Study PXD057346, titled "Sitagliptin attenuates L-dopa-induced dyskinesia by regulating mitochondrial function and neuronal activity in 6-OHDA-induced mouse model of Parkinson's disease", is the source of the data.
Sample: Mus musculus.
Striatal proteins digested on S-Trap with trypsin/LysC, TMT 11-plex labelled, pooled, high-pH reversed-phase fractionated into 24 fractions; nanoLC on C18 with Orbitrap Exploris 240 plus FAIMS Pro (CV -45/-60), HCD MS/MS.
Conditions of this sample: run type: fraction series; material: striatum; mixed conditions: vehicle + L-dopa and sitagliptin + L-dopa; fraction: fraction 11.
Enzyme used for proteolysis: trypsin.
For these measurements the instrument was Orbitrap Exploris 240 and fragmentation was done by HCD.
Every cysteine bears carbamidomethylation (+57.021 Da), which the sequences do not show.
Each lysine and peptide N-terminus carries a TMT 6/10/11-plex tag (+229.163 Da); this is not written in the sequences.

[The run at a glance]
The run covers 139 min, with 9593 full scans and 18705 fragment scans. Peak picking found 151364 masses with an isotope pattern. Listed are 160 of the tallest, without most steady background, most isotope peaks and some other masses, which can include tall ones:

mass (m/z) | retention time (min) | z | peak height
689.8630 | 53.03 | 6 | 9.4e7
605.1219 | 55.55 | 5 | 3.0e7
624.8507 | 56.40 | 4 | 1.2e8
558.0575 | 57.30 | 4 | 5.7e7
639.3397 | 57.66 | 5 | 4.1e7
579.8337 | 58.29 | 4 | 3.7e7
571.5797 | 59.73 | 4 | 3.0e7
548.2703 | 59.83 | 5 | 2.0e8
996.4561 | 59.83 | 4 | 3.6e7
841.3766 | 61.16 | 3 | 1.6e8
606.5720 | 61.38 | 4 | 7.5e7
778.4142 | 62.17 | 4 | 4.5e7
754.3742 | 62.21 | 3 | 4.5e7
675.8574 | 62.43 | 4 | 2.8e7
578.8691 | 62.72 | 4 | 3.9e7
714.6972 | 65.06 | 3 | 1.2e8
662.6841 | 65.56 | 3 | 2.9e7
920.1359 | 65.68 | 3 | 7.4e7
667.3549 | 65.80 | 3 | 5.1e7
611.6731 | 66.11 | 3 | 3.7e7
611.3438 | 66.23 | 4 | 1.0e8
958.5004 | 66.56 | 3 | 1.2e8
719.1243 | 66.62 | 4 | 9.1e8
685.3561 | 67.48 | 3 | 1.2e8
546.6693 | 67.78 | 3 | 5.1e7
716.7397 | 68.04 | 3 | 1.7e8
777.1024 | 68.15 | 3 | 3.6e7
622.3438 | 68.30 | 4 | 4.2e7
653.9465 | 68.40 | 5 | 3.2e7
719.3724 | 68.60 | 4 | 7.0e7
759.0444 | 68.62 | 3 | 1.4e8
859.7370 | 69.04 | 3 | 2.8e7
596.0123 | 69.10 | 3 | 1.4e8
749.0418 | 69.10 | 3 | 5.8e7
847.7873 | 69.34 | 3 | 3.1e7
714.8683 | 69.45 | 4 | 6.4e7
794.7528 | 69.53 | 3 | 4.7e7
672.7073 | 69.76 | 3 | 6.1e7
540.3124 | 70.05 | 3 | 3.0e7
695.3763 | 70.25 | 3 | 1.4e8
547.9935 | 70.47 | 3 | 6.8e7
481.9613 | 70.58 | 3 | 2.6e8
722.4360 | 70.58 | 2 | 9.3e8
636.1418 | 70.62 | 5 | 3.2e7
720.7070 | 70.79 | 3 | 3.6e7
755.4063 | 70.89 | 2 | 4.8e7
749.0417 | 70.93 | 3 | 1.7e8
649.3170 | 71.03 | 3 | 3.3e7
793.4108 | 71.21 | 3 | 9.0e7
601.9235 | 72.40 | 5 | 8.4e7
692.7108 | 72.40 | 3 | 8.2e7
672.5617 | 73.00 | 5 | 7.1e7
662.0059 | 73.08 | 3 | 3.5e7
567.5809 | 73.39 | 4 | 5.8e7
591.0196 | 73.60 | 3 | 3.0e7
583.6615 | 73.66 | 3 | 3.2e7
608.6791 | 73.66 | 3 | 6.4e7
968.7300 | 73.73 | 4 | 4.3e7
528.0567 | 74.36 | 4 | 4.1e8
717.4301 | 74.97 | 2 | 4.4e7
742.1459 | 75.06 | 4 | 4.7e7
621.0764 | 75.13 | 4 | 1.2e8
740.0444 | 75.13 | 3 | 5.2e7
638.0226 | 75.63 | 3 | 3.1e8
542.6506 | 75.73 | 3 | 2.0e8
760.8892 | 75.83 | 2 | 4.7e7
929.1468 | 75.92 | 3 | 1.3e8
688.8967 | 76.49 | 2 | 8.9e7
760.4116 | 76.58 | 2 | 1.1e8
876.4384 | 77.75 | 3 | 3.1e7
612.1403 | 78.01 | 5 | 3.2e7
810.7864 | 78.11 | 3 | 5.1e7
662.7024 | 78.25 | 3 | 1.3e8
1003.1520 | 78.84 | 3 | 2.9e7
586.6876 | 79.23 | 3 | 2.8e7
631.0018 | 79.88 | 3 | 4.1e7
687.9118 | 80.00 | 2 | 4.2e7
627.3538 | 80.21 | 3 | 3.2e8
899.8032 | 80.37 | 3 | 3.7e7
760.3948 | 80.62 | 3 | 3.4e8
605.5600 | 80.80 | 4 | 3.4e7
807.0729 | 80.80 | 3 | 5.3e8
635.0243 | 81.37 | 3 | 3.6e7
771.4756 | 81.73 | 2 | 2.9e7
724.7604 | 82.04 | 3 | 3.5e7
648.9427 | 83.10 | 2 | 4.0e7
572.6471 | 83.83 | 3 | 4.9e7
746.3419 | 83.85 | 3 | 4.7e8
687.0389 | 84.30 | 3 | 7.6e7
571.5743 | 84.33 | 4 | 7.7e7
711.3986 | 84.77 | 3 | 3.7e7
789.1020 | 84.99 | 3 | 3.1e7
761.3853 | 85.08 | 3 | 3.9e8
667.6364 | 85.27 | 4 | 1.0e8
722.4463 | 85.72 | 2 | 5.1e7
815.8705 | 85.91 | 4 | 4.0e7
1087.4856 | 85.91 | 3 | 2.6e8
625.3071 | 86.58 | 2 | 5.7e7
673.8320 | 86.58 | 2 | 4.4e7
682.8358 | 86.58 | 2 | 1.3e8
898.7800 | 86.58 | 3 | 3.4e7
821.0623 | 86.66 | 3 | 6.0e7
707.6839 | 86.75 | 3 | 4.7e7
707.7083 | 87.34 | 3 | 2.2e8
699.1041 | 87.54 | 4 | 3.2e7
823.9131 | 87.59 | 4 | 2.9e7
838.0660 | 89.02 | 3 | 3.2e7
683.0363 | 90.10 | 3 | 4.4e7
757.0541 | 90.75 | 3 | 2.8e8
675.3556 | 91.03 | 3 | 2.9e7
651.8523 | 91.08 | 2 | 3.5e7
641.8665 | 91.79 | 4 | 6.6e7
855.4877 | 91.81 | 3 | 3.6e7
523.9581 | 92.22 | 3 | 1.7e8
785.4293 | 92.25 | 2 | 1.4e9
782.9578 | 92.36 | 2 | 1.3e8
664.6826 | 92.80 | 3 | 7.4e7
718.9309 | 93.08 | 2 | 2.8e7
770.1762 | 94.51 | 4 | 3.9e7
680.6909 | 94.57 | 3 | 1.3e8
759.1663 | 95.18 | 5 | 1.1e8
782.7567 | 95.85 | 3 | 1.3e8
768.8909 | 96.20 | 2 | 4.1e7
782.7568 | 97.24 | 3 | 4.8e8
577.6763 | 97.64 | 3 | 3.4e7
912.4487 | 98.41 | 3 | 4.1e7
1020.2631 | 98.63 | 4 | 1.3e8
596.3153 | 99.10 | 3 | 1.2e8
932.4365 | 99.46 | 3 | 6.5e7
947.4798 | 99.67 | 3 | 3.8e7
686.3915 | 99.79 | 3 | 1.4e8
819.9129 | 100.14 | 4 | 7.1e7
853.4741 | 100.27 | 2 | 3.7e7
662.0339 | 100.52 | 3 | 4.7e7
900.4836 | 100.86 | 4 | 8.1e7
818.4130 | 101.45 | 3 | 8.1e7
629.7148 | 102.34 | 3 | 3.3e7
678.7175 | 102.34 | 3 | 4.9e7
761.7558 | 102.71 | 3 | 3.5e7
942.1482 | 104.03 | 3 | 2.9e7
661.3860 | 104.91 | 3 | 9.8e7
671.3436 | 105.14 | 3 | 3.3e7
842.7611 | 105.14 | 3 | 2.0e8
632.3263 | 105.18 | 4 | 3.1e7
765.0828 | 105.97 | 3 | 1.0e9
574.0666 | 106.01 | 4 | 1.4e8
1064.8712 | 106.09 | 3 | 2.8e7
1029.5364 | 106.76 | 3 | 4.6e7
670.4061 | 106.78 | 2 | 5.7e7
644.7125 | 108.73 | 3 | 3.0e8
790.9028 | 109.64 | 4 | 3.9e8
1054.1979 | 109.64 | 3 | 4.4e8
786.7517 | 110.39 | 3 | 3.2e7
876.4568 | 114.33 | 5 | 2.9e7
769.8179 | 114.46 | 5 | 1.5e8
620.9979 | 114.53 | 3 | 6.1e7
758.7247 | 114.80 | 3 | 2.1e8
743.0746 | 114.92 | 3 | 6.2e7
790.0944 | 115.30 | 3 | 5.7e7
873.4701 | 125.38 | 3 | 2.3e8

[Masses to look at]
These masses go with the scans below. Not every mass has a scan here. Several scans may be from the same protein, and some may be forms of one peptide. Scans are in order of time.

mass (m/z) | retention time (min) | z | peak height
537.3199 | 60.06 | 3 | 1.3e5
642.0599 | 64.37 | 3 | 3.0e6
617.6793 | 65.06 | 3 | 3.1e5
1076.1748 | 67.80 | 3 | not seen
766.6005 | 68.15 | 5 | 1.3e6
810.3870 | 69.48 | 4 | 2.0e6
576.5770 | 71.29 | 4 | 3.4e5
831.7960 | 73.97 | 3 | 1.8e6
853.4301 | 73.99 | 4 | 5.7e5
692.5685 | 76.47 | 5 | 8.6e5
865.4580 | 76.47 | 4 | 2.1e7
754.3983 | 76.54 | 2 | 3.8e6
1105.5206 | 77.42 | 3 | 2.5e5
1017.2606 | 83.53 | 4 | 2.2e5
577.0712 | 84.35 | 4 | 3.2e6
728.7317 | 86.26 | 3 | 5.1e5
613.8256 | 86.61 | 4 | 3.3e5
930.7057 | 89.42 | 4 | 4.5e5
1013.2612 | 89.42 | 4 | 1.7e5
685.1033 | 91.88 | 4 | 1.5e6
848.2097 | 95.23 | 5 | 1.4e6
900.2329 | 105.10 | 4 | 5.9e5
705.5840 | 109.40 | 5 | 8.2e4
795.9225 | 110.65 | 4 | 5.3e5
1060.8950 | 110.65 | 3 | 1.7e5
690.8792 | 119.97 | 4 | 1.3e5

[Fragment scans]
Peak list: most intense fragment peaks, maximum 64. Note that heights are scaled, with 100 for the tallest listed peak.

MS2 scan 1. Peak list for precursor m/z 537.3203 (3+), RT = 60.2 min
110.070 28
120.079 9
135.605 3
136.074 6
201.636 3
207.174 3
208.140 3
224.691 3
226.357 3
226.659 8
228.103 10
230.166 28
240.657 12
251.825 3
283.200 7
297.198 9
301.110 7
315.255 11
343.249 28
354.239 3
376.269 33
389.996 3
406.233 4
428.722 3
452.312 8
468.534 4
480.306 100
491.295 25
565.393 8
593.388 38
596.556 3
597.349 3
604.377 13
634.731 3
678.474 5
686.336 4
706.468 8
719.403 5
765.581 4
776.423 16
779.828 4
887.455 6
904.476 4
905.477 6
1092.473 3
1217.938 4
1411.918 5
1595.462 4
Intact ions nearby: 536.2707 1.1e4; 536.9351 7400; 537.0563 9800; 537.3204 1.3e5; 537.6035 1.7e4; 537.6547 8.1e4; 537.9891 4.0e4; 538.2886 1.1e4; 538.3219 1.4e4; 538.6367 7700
Top candidate: IHLLQGDLDK (0.99)
From: BBSome complex member BBS4 (Bbs4, Q8C1Z7)
Peaks accounted for: 376.269 y1, 491.295 y2, 604.377 y3, 719.403 y4, 776.423 y5, 904.476 y6, 343.249 b1, 480.306 b2, 240.657 b2^2, 593.388 b3, 297.198 b3^2, 706.468 b4, 887.455 y6-17, 315.255 a1, 452.312 a2, 565.393 a3, 678.474 a4, 301.110 internal-QGD, 110.070 imm. H, 230.166 cleaved tag

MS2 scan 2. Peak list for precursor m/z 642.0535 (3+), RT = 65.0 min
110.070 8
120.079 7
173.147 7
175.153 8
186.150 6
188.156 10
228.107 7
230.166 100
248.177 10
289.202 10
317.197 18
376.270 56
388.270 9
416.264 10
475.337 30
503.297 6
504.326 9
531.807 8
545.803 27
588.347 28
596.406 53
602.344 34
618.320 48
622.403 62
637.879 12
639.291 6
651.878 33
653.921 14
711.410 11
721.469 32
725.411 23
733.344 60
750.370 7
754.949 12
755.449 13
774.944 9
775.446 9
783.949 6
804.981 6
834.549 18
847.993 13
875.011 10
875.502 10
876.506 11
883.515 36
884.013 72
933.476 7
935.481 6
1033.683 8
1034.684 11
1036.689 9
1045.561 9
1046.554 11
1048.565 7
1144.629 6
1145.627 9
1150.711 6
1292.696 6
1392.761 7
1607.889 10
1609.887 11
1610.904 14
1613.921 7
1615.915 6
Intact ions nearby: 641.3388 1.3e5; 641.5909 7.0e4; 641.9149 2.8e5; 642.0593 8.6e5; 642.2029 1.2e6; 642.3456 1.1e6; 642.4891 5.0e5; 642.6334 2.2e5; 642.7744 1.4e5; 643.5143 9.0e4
Top candidate: SVSDDKLVFVK (0.99)
From: Anoctamin-6 (Ano6, Q6P9J9)
Peaks accounted for: 376.270 y1, 475.337 y2, 622.403 y3, 721.469 y4, 834.549 y5, 596.406 y6^2, 653.921 y7^2, 754.949 y9^2, 317.197 b1, 416.264 b2, 503.297 b3, 618.320 b4, 733.344 b5, 545.803 b6^2, 602.344 b7^2, 651.878 b8^2, 725.411 b9^2, 774.944 b10^2, 289.202 a1, 388.270 a2, 120.079 imm. F, 230.166 cleaved tag, 755.449 y9^2+i, 775.446 b10^2+i

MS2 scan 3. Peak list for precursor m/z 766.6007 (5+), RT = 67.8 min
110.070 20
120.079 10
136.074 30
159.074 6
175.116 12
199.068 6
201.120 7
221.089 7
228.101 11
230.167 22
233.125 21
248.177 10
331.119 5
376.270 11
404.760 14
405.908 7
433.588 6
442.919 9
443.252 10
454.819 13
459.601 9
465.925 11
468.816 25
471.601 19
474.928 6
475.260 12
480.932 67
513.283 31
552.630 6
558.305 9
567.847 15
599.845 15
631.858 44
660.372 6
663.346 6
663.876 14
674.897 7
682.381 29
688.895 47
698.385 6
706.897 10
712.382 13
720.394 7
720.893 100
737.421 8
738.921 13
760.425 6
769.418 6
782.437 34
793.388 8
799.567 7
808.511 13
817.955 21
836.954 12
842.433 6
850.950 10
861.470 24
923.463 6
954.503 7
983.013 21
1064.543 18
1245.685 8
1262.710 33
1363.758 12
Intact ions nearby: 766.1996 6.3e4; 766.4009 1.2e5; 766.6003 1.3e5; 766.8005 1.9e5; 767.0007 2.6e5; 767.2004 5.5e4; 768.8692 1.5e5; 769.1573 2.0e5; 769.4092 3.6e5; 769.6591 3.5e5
Top candidate: not identified

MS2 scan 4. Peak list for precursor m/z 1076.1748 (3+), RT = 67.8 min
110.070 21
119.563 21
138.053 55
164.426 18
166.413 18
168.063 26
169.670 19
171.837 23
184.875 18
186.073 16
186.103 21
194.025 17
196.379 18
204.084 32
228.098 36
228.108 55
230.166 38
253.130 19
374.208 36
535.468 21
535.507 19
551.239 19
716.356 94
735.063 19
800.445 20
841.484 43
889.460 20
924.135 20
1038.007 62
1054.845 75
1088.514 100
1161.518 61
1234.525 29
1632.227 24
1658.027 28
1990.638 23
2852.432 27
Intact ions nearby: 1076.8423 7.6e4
Top candidate: no confident match

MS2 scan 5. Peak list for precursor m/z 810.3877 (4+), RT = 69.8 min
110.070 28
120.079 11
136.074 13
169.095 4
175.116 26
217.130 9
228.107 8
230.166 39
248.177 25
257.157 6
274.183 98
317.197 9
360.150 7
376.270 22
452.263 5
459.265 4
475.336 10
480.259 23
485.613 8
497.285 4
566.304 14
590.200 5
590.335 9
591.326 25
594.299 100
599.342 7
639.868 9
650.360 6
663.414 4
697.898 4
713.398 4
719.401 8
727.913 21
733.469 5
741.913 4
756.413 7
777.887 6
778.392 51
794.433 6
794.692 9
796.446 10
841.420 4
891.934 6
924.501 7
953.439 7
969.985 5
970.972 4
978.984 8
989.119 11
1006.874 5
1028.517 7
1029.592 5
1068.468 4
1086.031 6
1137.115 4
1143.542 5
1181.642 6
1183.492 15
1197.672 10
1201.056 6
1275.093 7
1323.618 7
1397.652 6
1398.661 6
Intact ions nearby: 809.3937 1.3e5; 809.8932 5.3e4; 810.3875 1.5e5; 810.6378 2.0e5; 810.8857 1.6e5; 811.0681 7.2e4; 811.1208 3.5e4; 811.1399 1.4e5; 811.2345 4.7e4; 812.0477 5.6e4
Top candidate: SYNPFDDDVEEEDTRPAPWKDVR (0.99)
From: Synaptosomal-associated protein 29 (Snap29, Q9ERB0)
Peaks accounted for: 175.116 y1, 274.183 y2, 1029.592 y6, 1197.672 y8, 599.342 y8^2, 727.913 y10^2, 485.613 y10^3, 978.984 y14^2, 1028.517 y15^2, 1086.031 y16^2, 1143.542 y17^2, 1201.056 y18^2, 317.197 b1, 480.259 b2, 594.299 b3, 953.439 b6, 1068.468 b7, 1183.492 b8, 989.119 b21^3, 257.157 y2-17, 590.335 y8-18^2, 719.401 y10-17^2, 969.985 y14-18^2, 452.263 a2, 566.304 a3, 169.095 internal-PA, 360.150 internal-PFD, 590.200 internal-PFDDD, 756.413 internal-PWKD, 924.501 internal-PAPWKD, 120.079 imm. F, 136.074 imm. Y, 230.166 cleaved tag

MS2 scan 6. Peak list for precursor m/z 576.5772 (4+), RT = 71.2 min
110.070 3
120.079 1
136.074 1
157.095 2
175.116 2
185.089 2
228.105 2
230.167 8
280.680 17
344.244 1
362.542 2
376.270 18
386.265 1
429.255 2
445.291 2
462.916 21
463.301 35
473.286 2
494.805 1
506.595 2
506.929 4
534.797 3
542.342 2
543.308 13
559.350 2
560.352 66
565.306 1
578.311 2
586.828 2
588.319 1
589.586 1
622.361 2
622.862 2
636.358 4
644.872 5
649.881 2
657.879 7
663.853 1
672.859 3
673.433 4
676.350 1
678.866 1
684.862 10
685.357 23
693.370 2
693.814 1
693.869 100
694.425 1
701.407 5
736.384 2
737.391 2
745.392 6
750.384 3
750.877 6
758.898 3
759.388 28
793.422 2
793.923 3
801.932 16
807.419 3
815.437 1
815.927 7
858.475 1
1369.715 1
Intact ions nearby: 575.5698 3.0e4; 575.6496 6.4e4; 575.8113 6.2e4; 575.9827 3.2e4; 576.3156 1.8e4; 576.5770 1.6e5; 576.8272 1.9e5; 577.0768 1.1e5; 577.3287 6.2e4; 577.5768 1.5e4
Top candidate: RSLDRLDSVDMLLPSK (0.99)
From: Disks large-associated protein 4 (Dlgap4, B1AZP2)
Peaks accounted for: 376.270 y1, 463.301 y2, 560.352 y3, 280.680 y3^2, 673.433 y4, 386.265 b1, 701.407 b4, 429.255 b5^2, 543.308 b7^2, 362.542 b7^3, 586.828 b8^2, 636.358 b9^2, 693.869 b10^2, 462.916 b10^3, 759.388 b11^2, 506.595 b11^3, 815.927 b12^2, 445.291 y2-18, 542.342 y3-18, 534.797 b7-17^2, 578.311 b8-17^2, 1369.715 b10-17, 684.862 b10-18^2, 685.357 b10-17^2, 750.384 b11-18^2, 750.877 b11-17^2, 807.419 b12-17^2, 157.095 internal-PS-28, 185.089 internal-PS, 230.167 cleaved tag, 506.929 b11^3+i

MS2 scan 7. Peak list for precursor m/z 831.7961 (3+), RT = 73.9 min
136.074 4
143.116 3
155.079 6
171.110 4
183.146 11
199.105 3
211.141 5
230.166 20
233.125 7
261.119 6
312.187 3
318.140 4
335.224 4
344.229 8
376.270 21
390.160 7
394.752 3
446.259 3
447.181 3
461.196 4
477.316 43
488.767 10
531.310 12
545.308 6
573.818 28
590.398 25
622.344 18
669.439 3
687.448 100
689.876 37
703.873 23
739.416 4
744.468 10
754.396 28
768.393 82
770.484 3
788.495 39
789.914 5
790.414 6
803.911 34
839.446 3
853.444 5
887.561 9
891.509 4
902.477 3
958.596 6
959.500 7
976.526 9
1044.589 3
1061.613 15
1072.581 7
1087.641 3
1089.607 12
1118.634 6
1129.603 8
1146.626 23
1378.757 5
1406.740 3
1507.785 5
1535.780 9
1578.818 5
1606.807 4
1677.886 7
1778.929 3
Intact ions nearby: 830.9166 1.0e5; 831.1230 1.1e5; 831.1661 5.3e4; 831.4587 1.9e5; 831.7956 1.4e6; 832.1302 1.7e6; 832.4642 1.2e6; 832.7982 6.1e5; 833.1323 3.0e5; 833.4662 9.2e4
Top candidate: LREQYGLGPYEAVTPLTK (0.99)
From: TP53-binding protein 1 (Tp53bp1, P70399)
Peaks accounted for: 376.270 y1, 477.316 y2, 590.398 y3, 687.448 y4, 344.229 y4^2, 788.495 y5, 394.752 y5^2, 887.561 y6, 958.596 y7, 1087.641 y8, 976.526 b6, 488.767 b6^2, 1089.607 b7, 545.308 b7^2, 1146.626 b8, 573.818 b8^2, 622.344 b9^2, 1406.740 b10, 703.873 b10^2, 1535.780 b11, 768.393 b11^2, 1606.807 b12, 803.911 b12^2, 853.444 b13^2, 669.439 y4-18, 335.224 y4-18^2, 770.484 y5-18, 739.416 b4-17, 902.477 b5-17, 959.500 b6-17, 1072.581 b7-17, 1129.603 b8-17, 1061.613 a7, 1118.634 a8, 1507.785 a11, 1578.818 a12, 143.116 internal-GL-28, 155.079 internal-GP, 171.110 internal-GL, 183.146 internal-PL-28, 199.105 internal-TP, 211.141 internal-PL, 233.125 internal-PY-28, 261.119 internal-PY, 312.187 internal-TPL, 318.140 internal-GPY, 390.160 internal-PYE, 447.181 internal-GPYE, 461.196 internal-PYEA, 136.074 imm. Y, 230.166 cleaved tag

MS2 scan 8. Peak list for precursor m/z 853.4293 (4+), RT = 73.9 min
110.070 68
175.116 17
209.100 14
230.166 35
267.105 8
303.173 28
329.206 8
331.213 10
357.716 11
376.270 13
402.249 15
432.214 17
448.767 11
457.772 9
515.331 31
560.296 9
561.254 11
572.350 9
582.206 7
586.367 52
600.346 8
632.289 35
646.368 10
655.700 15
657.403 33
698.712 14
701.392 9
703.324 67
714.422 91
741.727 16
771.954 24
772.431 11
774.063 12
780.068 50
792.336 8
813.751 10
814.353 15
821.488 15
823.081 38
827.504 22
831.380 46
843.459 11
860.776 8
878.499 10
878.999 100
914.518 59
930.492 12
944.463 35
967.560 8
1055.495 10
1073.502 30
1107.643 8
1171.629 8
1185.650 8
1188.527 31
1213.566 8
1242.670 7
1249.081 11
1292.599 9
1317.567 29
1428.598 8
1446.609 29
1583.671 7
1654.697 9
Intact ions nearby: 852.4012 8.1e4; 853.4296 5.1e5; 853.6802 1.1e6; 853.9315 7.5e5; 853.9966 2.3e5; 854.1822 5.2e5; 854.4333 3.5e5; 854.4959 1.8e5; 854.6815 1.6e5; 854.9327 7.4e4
Top candidate: TALAAGLSAAEKVDAHEEDELQAAEEQR (0.99)
From: Coiled-coil domain-containing protein 93 (Ccdc93, Q7TQK5)
Peaks accounted for: 175.116 y1, 303.173 y2, 432.214 y3, 561.254 y4, 632.289 y5, 703.324 y6, 831.380 y7, 944.463 y8, 1073.502 y9, 1188.527 y10, 1317.567 y11, 1446.609 y12, 1583.671 y13, 792.336 y13^2, 1654.697 y14, 1213.566 y19^2, 1249.081 y20^2, 1292.599 y21^2, 331.213 b1, 402.249 b2, 515.331 b3, 586.367 b4, 657.403 b5, 714.422 b6, 827.504 b7, 1185.650 b11, 771.954 b12^2, 821.488 b13^2, 878.999 b14^2, 914.518 b15^2, 655.700 b16^3, 698.712 b17^3, 741.727 b18^3, 780.068 b19^3, 823.081 b20^3, 860.776 b21^3, 814.353 y7-17, 1055.495 y9-18, 1428.598 y12-18, 967.560 b9-18, 209.100 internal-AH, 267.105 internal-HE, 572.350 internal-KVD, 701.392 internal-EKVD, 110.070 imm. H, 230.166 cleaved tag

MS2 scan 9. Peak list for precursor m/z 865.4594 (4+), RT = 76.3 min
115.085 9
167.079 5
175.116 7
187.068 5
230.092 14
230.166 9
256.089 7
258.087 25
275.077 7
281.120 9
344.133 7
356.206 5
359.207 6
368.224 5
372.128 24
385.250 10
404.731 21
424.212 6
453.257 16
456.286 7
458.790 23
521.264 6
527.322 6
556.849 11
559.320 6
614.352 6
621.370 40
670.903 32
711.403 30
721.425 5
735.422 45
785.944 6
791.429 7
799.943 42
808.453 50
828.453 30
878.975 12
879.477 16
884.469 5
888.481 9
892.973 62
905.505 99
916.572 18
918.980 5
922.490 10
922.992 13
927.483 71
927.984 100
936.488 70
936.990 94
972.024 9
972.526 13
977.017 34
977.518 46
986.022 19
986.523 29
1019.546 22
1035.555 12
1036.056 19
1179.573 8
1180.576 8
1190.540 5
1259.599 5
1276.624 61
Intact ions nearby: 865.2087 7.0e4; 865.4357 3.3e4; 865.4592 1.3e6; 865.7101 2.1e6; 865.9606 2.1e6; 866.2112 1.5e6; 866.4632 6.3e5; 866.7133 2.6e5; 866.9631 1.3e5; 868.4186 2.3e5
Top candidate: ETVKPVEVEEGESVVLPCNPPPSAAPLR (0.99)
From: Neural cell adhesion molecule L1 (L1, Q9QYQ7)
Peaks accounted for: 175.116 y1, 385.250 y3, 456.286 y4, 527.322 y5, 614.352 y6, 711.403 y7, 356.206 y7^2, 808.453 y8, 404.731 y8^2, 905.505 y9, 453.257 y9^2, 1019.546 y10, 1179.573 y11, 1276.624 y12, 359.207 b1, 559.320 b3, 916.572 b4, 458.790 b4^2, 556.849 b6^2, 621.370 b7^2, 670.903 b8^2, 735.422 b9^2, 799.943 b10^2, 828.453 b11^2, 892.973 b12^2, 936.488 b13^2, 986.022 b14^2, 1035.555 b15^2, 368.224 y3-17, 791.429 y8-17, 888.481 y9-17, 1259.599 y12-17, 927.483 b13-18^2, 927.984 b13-17^2, 977.017 b14-18^2, 977.518 b14-17^2, 187.068 internal-EG, 230.092 internal-PC-28, 258.087 internal-PC, 275.077 internal-CN, 372.128 internal-PCN, 424.212 internal-PPSAA, 521.264 internal-PPPSAA, 230.166 cleaved tag, 936.990 b13^2+i, 986.523 b14^2+i, 1036.056 b15^2+i, 1180.576 y11+i

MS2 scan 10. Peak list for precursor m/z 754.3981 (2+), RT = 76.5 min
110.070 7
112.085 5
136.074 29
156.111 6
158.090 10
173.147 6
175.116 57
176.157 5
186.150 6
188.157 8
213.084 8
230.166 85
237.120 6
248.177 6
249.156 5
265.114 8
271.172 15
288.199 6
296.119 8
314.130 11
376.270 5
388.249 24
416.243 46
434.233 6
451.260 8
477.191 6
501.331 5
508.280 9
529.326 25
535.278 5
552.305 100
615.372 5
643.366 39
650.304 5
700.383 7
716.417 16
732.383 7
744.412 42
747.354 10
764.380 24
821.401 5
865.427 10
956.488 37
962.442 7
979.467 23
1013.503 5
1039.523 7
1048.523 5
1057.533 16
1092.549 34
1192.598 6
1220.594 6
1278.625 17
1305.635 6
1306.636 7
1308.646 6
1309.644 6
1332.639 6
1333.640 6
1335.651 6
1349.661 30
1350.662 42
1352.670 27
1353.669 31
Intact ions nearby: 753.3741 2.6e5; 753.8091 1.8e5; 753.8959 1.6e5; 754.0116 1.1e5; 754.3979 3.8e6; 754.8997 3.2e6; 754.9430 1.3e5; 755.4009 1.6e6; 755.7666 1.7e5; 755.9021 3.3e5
Top candidate: WLNTPN[+0.9840]TYLR (0.99)
From: Beta-adducin (Add2, Q9QYB8)
Peaks accounted for: 175.116 y1, 288.199 y2, 451.260 y3, 552.305 y4, 764.380 y6, 865.427 y7, 979.467 y8, 1092.549 y9, 416.243 b1, 529.326 b2, 643.366 b3, 744.412 b4, 956.488 b6, 1057.533 b7, 1220.594 b8, 158.090 y1-17, 271.172 y2-17, 434.233 y3-17, 535.278 y4-17, 650.304 y5-17, 747.354 y6-17, 962.442 y8-17, 1039.523 b7-18, 388.249 a1, 501.331 a2, 615.372 a3, 716.417 a4, 1192.598 a8, 213.084 internal-PN[+0.9840], 237.120 internal-TY-28, 265.114 internal-TY, 296.119 internal-TPN[+0.9840]-18, 314.130 internal-TPN[+0.9840], 477.191 internal-PN[+0.9840]TY, 112.085 imm. R-17, 136.074 imm. Y, 230.166 cleaved tag

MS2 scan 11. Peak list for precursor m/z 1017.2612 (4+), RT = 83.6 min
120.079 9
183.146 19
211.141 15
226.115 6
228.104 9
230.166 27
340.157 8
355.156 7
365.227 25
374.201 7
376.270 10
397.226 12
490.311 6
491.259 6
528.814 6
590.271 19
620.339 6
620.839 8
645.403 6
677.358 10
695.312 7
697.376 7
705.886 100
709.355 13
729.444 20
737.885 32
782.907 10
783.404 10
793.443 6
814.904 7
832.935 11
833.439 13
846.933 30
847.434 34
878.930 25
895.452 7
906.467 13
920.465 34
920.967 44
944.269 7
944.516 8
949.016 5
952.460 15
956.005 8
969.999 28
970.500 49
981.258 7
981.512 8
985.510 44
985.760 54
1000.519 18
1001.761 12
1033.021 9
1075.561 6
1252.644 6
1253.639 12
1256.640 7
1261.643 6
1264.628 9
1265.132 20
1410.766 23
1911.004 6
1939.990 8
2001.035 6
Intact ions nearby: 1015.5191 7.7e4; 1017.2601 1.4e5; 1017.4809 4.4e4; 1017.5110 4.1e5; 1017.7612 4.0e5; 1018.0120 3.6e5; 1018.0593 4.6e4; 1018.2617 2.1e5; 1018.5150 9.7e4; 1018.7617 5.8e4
Top candidate: SSSGM[+15.9949]PIRIENPNQFVPLYTDPQEVLDM[+15.9949]RNK (0.90)
From: Beta-adducin (Add2, Q9QYB8)
Peaks accounted for: 376.270 y1, 490.311 y2, 793.443 y4, 397.226 y4^2, 737.885 y10^2, 491.259 b3, 695.312 b5, 709.355 b11^2, 814.904 b13^2, 878.930 b14^2, 952.460 b15^2, 729.444 y4-64, 365.227 y4-64^2, 1410.766 y10-64, 705.886 y10-64^2, 120.079 imm. F, 230.166 cleaved tag

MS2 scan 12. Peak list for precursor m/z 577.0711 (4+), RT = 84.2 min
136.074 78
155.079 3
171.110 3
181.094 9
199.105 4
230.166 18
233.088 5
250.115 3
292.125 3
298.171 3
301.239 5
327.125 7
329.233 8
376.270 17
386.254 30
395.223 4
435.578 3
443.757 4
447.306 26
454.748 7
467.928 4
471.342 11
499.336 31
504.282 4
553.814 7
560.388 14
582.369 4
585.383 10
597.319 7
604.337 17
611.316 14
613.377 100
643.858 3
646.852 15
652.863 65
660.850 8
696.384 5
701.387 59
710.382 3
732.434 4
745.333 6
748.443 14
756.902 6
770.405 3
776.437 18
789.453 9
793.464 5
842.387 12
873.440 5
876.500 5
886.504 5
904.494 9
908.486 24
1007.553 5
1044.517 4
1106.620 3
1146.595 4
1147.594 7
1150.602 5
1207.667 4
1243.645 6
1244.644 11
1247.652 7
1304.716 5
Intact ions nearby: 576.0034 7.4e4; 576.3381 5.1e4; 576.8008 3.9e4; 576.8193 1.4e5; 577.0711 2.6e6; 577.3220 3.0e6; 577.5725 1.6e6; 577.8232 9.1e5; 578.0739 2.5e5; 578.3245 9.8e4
Top candidate: not identified

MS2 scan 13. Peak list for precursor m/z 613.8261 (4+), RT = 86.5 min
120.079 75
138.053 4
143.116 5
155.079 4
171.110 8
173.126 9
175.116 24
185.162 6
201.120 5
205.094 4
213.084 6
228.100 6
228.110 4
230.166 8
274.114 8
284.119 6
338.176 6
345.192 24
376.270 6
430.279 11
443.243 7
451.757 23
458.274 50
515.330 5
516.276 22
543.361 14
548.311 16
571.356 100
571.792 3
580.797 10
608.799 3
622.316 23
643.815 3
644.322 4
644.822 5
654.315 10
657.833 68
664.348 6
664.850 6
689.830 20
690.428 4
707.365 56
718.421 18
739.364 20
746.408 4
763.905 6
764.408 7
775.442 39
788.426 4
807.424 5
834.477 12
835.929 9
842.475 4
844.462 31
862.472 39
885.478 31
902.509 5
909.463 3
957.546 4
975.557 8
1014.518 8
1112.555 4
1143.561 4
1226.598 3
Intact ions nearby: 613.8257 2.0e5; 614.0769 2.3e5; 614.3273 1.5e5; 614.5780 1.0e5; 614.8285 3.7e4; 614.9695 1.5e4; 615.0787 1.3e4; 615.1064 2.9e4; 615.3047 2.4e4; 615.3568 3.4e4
Top candidate: DLLFGSIVAM[+15.9949]EEPTRPIYR (0.99)
From: Chondroitin sulfate proteoglycan 4 (Cspg4, Q8VHY0)
Peaks accounted for: 175.116 y1, 338.176 y2, 548.311 y4, 902.509 y7, 451.757 y7^2, 516.276 y8^2, 580.797 y9^2, 654.315 y10^2, 689.830 y11^2, 739.364 y12^2, 345.192 b1, 458.274 b2, 571.356 b3, 718.421 b4, 775.442 b5, 862.472 b6, 975.557 b7, 788.426 y6-17, 885.478 y7-17, 443.243 y7-17^2, 1014.518 y8-17, 1143.561 y9-17, 571.792 y9-18^2, 622.316 y10-64^2, 657.833 y11-64^2, 707.365 y12-64^2, 844.462 b6-18, 957.546 b7-18, 430.279 a2, 543.361 a3, 690.428 a4, 834.477 a6, 143.116 internal-VA-28, 171.110 internal-VA, 173.126 internal-SI-28, 201.120 internal-SI, 205.094 internal-FG, 120.079 imm. F, 230.166 cleaved tag

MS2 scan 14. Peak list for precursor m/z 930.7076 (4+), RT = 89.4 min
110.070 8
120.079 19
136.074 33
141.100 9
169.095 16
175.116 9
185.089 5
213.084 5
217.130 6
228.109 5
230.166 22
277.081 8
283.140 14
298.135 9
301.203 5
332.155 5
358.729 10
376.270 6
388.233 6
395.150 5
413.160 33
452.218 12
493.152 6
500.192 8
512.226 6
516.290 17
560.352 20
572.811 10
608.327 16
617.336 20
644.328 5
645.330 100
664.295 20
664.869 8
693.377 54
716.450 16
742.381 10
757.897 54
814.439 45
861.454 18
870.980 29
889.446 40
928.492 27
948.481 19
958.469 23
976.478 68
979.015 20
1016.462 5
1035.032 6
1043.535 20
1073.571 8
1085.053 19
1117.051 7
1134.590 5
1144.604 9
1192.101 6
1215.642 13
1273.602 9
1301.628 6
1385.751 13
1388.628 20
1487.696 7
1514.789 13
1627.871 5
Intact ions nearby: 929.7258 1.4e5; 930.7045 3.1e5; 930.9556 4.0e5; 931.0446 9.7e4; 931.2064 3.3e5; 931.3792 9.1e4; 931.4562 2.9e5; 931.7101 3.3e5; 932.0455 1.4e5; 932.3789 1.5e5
Top candidate: ASQEPFSPAEDVM[+15.9949]ETDLLEGLAANQDRPSK (0.99)
From: TP53-binding protein 1 (Tp53bp1, P70399)
Peaks accounted for: 376.270 y1, 560.352 y3, 716.450 y4, 358.729 y4^2, 1073.571 y7, 1144.604 y8, 572.811 y8^2, 1215.642 y9, 608.327 y9^2, 664.869 y10^2, 1385.751 y11, 693.377 y11^2, 1514.789 y12, 757.897 y12^2, 1627.871 y13, 814.439 y13^2, 870.980 y14^2, 928.492 y15^2, 979.015 y16^2, 1043.535 y17^2, 1117.051 y18^2, 301.203 b1, 388.233 b2, 516.290 b3, 645.330 b4, 742.381 b5, 889.446 b6, 976.478 b7, 1273.602 b10, 1388.628 b11, 1487.696 b12, 1035.032 y17-17^2, 1085.053 y18-64^2, 958.469 b7-18, 617.336 a4, 861.454 a6, 948.481 a7, 141.100 internal-PA-28, 169.095 internal-PA, 185.089 internal-SP, 277.081 internal-M[+15.9949]E, 298.135 internal-PAE, 332.155 internal-PFS, 413.160 internal-PAED, 493.152 internal-M[+15.9949]ETD, 512.226 internal-PAEDV, 120.079 imm. F, 230.166 cleaved tag

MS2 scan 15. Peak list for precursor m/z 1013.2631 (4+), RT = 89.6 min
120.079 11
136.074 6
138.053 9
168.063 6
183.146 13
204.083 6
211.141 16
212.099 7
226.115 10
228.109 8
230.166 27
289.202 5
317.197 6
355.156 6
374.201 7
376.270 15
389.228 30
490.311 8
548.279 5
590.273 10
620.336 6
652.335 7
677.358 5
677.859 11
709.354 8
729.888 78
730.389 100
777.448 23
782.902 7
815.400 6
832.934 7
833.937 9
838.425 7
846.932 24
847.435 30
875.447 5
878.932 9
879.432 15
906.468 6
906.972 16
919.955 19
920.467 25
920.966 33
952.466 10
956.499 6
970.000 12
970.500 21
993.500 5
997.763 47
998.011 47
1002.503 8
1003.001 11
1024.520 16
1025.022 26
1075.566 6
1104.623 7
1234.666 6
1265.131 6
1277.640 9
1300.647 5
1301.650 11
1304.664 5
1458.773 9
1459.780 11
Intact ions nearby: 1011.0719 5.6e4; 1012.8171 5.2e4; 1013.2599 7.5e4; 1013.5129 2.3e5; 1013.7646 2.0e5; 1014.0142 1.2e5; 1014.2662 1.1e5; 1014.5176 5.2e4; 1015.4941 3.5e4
Against scan 11, this peptide measures about 15.99 Da lighter. Recurring here: scan 11's b11^2, b14^2, b15^2, y1 and y2. Moved by the same mass, divided by the ion's charge: scan 11's y4 to 777.448, y4^2 to 389.228, y10^2 to 729.888.
Top candidate: SSSGM[+15.9949]PIRIENPNQFVPLYTDPQEVLDMRNK (0.90)
From: Beta-adducin (Add2, Q9QYB8)
Peaks accounted for: 376.270 y1, 490.311 y2, 777.448 y4, 389.228 y4^2, 1104.623 y7, 1458.773 y10, 729.888 y10^2, 1024.520 y15^2, 317.197 b1, 548.279 b4, 652.335 b10^2, 709.354 b11^2, 878.932 b14^2, 952.466 b15^2, 875.447 y5-17, 289.202 a1, 355.156 internal-PQE, 374.201 internal-PLY, 590.273 internal-PLYTD, 120.079 imm. F, 136.074 imm. Y, 230.166 cleaved tag, 730.389 y10^2+i, 879.432 b14^2+i, 1025.022 y15^2+i, 1459.780 y10+i

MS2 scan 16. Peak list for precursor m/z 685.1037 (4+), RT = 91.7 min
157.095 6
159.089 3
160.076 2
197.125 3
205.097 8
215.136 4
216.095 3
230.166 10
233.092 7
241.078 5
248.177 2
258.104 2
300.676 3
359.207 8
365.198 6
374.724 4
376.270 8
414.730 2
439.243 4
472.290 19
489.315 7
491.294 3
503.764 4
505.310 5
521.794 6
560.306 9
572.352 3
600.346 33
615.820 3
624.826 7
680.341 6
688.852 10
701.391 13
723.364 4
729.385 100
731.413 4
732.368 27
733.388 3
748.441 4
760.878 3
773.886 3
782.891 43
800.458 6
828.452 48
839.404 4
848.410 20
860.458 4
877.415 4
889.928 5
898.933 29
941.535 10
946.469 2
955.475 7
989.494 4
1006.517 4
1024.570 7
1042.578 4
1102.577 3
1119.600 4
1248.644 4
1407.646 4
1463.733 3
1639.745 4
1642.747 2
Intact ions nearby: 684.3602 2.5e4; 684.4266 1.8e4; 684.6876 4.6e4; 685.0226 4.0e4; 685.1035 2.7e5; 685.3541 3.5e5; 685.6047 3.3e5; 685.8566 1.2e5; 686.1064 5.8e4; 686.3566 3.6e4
Top candidate: ELQEVITMTSQELEESREK (0.99)
From: Golgin subfamily A member 3 (Golga3, P55937)
Peaks accounted for: 376.270 y1, 505.310 y2, 748.441 y4, 374.724 y4^2, 439.243 y5^2, 1006.517 y6, 503.764 y6^2, 1119.600 y7, 560.306 y7^2, 1248.644 y8, 624.826 y8^2, 688.852 y9^2, 1463.733 y10, 732.368 y10^2, 782.891 y11^2, 848.410 y12^2, 898.933 y13^2, 955.475 y14^2, 359.207 b1, 472.290 b2, 600.346 b3, 729.385 b4, 828.452 b5, 941.535 b6, 1042.578 b7, 731.413 y4-17, 860.458 y5-17, 989.494 y6-17, 1102.577 y7-17, 615.820 y8-18^2, 680.341 y9-17^2, 723.364 y10-18^2, 773.886 y11-18^2, 839.404 y12-18^2, 889.928 y13-18^2, 946.469 y14-18^2, 1024.570 b7-18, 572.352 a3, 701.391 a4, 800.458 a5, 197.125 internal-IT-18, 205.097 internal-TM-28, 215.136 internal-IT, 216.095 internal-SQ, 233.092 internal-TM, 258.104 internal-QE, 230.166 cleaved tag

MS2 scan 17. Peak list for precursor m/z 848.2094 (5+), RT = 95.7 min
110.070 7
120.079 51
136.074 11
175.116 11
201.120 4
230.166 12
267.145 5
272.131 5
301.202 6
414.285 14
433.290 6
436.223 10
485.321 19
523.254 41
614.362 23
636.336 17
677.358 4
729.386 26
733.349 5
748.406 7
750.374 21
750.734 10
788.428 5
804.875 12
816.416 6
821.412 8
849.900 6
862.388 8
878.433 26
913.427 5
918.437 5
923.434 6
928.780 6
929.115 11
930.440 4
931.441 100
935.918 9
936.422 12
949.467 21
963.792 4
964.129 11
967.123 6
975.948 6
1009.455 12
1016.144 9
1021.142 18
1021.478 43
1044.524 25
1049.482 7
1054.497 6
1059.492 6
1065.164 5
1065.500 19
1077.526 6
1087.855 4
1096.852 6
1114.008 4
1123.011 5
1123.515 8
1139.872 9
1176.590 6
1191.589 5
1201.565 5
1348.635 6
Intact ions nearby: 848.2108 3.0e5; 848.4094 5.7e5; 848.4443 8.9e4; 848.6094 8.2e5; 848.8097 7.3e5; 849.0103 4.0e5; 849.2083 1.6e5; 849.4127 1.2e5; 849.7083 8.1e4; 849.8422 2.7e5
Top candidate: ALAEDSDIFFDYSGRELEEKDGDVQAGANLSFNR (0.99)
From: Cytoplasmic dynein 1 intermediate chain 1 (Dync1i1, O88485)
Peaks accounted for: 175.116 y1, 436.223 y3, 523.254 y4, 636.336 y5, 750.374 y6, 821.412 y7, 878.433 y8, 949.467 y9, 1077.526 y10, 1176.590 y11, 1348.635 y13, 928.780 y23^3, 967.123 y24^3, 1016.144 y25^3, 1065.164 y26^3, 301.202 b1, 414.285 b2, 485.321 b3, 614.362 b4, 729.386 b5, 816.416 b6, 931.441 b7, 1044.524 b8, 1191.589 b9, 963.792 b21^3, 1021.142 b23^3, 1096.852 b25^3, 272.131 y2-17, 733.349 y6-17, 913.427 b7-18, 201.120 internal-LS, 120.079 imm. F, 136.074 imm. Y, 230.166 cleaved tag, 929.115 y23^3+i, 964.129 b21^3+i, 1021.478 b23^3+i

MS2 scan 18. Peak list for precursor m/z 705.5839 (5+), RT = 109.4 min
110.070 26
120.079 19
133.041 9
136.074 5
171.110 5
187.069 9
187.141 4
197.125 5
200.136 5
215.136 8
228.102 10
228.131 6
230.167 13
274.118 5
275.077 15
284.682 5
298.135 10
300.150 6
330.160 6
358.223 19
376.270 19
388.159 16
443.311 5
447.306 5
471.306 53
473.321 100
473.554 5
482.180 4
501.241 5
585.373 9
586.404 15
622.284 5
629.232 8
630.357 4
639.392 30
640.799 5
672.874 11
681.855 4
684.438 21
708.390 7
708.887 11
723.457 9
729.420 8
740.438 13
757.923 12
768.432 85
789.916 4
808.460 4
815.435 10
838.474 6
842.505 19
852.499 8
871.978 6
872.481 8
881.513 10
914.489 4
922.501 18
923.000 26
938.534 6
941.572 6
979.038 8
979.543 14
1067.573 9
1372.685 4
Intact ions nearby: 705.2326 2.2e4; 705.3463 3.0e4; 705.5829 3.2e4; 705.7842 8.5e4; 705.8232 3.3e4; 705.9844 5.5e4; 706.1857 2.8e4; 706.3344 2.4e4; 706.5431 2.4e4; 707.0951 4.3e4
Top candidate: QLPAEIGELCNLITLDVAHNQLEHLPK (0.99)
From: Leucine-rich repeat protein SHOC-2 (Shoc2, O88520)
Peaks accounted for: 376.270 y1, 473.321 y2, 586.404 y3, 723.457 y4, 852.499 y5, 672.874 y9^2, 708.390 y10^2, 757.923 y11^2, 815.435 y12^2, 871.978 y13^2, 922.501 y14^2, 979.038 y15^2, 358.223 b1, 471.306 b2, 639.392 b4, 768.432 b5, 881.513 b6, 938.534 b7, 1067.573 b8, 443.311 a2, 740.438 a5, 171.110 internal-IG, 187.069 internal-GE, 187.141 internal-IT-28, 197.125 internal-IT-18, 200.136 internal-NL-28, 215.136 internal-IT, 228.131 internal-NL, 274.118 internal-LC, 275.077 internal-CN, 298.135 internal-PAE, 300.150 internal-EIG, 330.160 internal-TLD, 388.159 internal-LCN, 501.241 internal-LCNL, 110.070 imm. H, 133.041 imm. C(cam), 230.167 cleaved tag, 708.887 y10^2+i, 872.481 y13^2+i, 923.000 y14^2+i, 979.543 y15^2+i

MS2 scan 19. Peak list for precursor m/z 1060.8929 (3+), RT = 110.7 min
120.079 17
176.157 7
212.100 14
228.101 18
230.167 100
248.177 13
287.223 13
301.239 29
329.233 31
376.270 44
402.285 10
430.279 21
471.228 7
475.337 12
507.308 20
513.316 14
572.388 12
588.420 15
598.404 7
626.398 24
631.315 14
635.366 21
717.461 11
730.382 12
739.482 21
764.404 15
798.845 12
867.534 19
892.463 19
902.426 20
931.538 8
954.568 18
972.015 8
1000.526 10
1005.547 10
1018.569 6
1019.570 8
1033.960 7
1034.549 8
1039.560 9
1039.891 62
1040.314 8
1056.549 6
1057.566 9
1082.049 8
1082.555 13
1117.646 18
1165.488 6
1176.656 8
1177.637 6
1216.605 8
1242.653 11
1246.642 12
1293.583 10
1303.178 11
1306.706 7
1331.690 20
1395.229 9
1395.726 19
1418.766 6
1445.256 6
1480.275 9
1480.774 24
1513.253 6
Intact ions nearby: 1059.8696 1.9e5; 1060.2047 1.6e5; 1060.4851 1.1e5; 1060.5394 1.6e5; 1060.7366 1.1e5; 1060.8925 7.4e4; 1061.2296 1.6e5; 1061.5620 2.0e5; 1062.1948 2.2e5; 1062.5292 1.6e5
Top candidate: VTM[+15.9949]ILQSPSFREELEGLIQEQMK (0.90)
From: Beta-adducin (Add2, Q9QYB8)
Peaks accounted for: 376.270 y1, 507.308 y2, 635.366 y3, 764.404 y4, 892.463 y5, 1005.547 y6, 1082.049 y16^2, 329.233 b1, 430.279 b2, 931.538 b6, 1018.569 b7, 513.316 b3-64, 626.398 b4-64, 739.482 b5-64, 867.534 b6-64, 954.568 b7-64, 1331.690 b10-18, 301.239 a1, 402.285 a2, 1039.560 p-64^3, 120.079 imm. F, 230.167 cleaved tag, 1019.570 b7+i, 1082.555 y16^2+i

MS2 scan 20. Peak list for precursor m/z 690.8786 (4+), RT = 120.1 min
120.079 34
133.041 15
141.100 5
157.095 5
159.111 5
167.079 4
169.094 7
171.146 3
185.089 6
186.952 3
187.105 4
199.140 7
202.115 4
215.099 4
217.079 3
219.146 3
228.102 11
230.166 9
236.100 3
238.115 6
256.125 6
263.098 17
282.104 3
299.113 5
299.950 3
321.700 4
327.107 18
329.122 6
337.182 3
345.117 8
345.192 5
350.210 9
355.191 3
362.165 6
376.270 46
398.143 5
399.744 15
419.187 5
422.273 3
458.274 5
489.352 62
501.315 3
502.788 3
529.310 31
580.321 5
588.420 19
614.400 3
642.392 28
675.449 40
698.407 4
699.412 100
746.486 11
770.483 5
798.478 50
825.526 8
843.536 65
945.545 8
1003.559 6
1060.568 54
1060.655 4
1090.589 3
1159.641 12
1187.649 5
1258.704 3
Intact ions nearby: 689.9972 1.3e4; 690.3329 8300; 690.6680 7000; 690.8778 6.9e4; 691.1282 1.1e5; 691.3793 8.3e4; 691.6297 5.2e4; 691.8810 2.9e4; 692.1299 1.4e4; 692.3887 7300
Top candidate: DIALGVFDVVVTDPSCPASVLK (0.99)
From: TP53-binding protein 1 (Tp53bp1, P70399)
Peaks accounted for: 376.270 y1, 489.352 y2, 588.420 y3, 675.449 y4, 746.486 y5, 843.536 y6, 422.273 y6^2, 1003.559 y7, 1090.589 y8, 1187.649 y9, 345.192 b1, 458.274 b2, 529.310 b3, 642.392 b4, 699.412 b5, 798.478 b6, 945.545 b7, 1060.568 b8, 1159.641 b9, 1258.704 b10, 825.526 y6-18, 501.315 a3, 614.400 a4, 770.483 a6, 141.100 internal-PA-28, 157.095 internal-GV, 159.111 internal-SV-28, 167.079 internal-PS-18, 169.094 internal-PA, 171.146 internal-VV-28, 185.089 internal-PS, 187.105 internal-SV, 199.140 internal-VV, 215.099 internal-DV, 217.079 internal-TD, 238.115 internal-PAS-18, 256.125 internal-PAS, 263.098 internal-FD, 327.107 internal-PSC-18, 329.122 internal-CPA, 345.117 internal-PSC, 355.191 internal-PASV, 362.165 internal-VFD, 419.187 internal-GVFD, 120.079 imm. F, 133.041 imm. C(cam), 230.166 cleaved tag

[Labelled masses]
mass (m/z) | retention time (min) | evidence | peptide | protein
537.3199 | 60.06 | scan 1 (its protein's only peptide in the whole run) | IHLLQGDLDK | Bbs4 (rests on one peptide)
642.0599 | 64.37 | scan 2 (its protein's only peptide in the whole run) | SVSDDKLVFVK | Ano6 (rests on one peptide)
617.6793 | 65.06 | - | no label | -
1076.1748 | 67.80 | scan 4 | no label | -
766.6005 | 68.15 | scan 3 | no label | -
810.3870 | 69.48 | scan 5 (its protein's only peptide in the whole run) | SYNPFDDDVEEEDTRPAPWKDVR | Snap29 (rests on one peptide)
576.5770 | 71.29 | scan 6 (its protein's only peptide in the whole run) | RSLDRLDSVDMLLPSK | Dlgap4 (rests on one peptide)
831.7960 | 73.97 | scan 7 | LREQYGLGPYEAVTPLTK | Tp53bp1
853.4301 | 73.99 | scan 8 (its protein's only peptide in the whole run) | TALAAGLSAAEKVDAHEEDELQAAEEQR | Ccdc93 (rests on one peptide)
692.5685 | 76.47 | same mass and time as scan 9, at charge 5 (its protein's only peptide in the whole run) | ETVKPVEVEEGESVVLPCNPPPSAAPLR | Neural cell adhesion molecule L1 (Q9QYQ7) (rests on one peptide)
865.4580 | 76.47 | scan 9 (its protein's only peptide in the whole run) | ETVKPVEVEEGESVVLPCNPPPSAAPLR | Neural cell adhesion molecule L1 (Q9QYQ7) (rests on one peptide)
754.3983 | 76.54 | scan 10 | WLNTPN[+0.9840]TYLR | Add2
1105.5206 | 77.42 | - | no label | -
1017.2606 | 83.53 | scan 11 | SSSGM[+15.9949]PIRIENPNQFVPLYTDPQEVLDM[+15.9949]RNK | Add2
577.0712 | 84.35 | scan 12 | no label | -
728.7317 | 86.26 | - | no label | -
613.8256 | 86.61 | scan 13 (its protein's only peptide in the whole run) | DLLFGSIVAM[+15.9949]EEPTRPIYR | Cspg4 (rests on one peptide)
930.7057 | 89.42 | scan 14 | ASQEPFSPAEDVM[+15.9949]ETDLLEGLAANQDRPSK | Tp53bp1
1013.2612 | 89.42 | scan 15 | SSSGM[+15.9949]PIRIENPNQFVPLYTDPQEVLDMRNK | Add2
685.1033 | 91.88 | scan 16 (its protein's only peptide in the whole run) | ELQEVITMTSQELEESREK | Golga3 (rests on one peptide)
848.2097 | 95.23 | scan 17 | ALAEDSDIFFDYSGRELEEKDGDVQAGANLSFNR | Dync1i1
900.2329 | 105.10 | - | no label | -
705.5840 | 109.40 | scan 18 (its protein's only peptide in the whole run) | QLPAEIGELCNLITLDVAHNQLEHLPK | Shoc2 (rests on one peptide)
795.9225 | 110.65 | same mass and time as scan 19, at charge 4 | VTM[+15.9949]ILQSPSFREELEGLIQEQMK | Add2
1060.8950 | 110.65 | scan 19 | VTM[+15.9949]ILQSPSFREELEGLIQEQMK | Add2
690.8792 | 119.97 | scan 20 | DIALGVFDVVVTDPSCPASVLK | Tp53bp1

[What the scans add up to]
- Scans 7, 14 and 20: 3 peptides of TP53-binding protein 1 (Tp53bp1, P70399). These scans cover residues 1109-1138, 1593-1610 and 1908-1929 of its 1969 residues.
- Scans 10, 11, 15 and 19: 3 peptides of Beta-adducin (Add2, Q9QYB8). These scans cover residues 54-76, 433-442 and 471-501 of its 725 residues.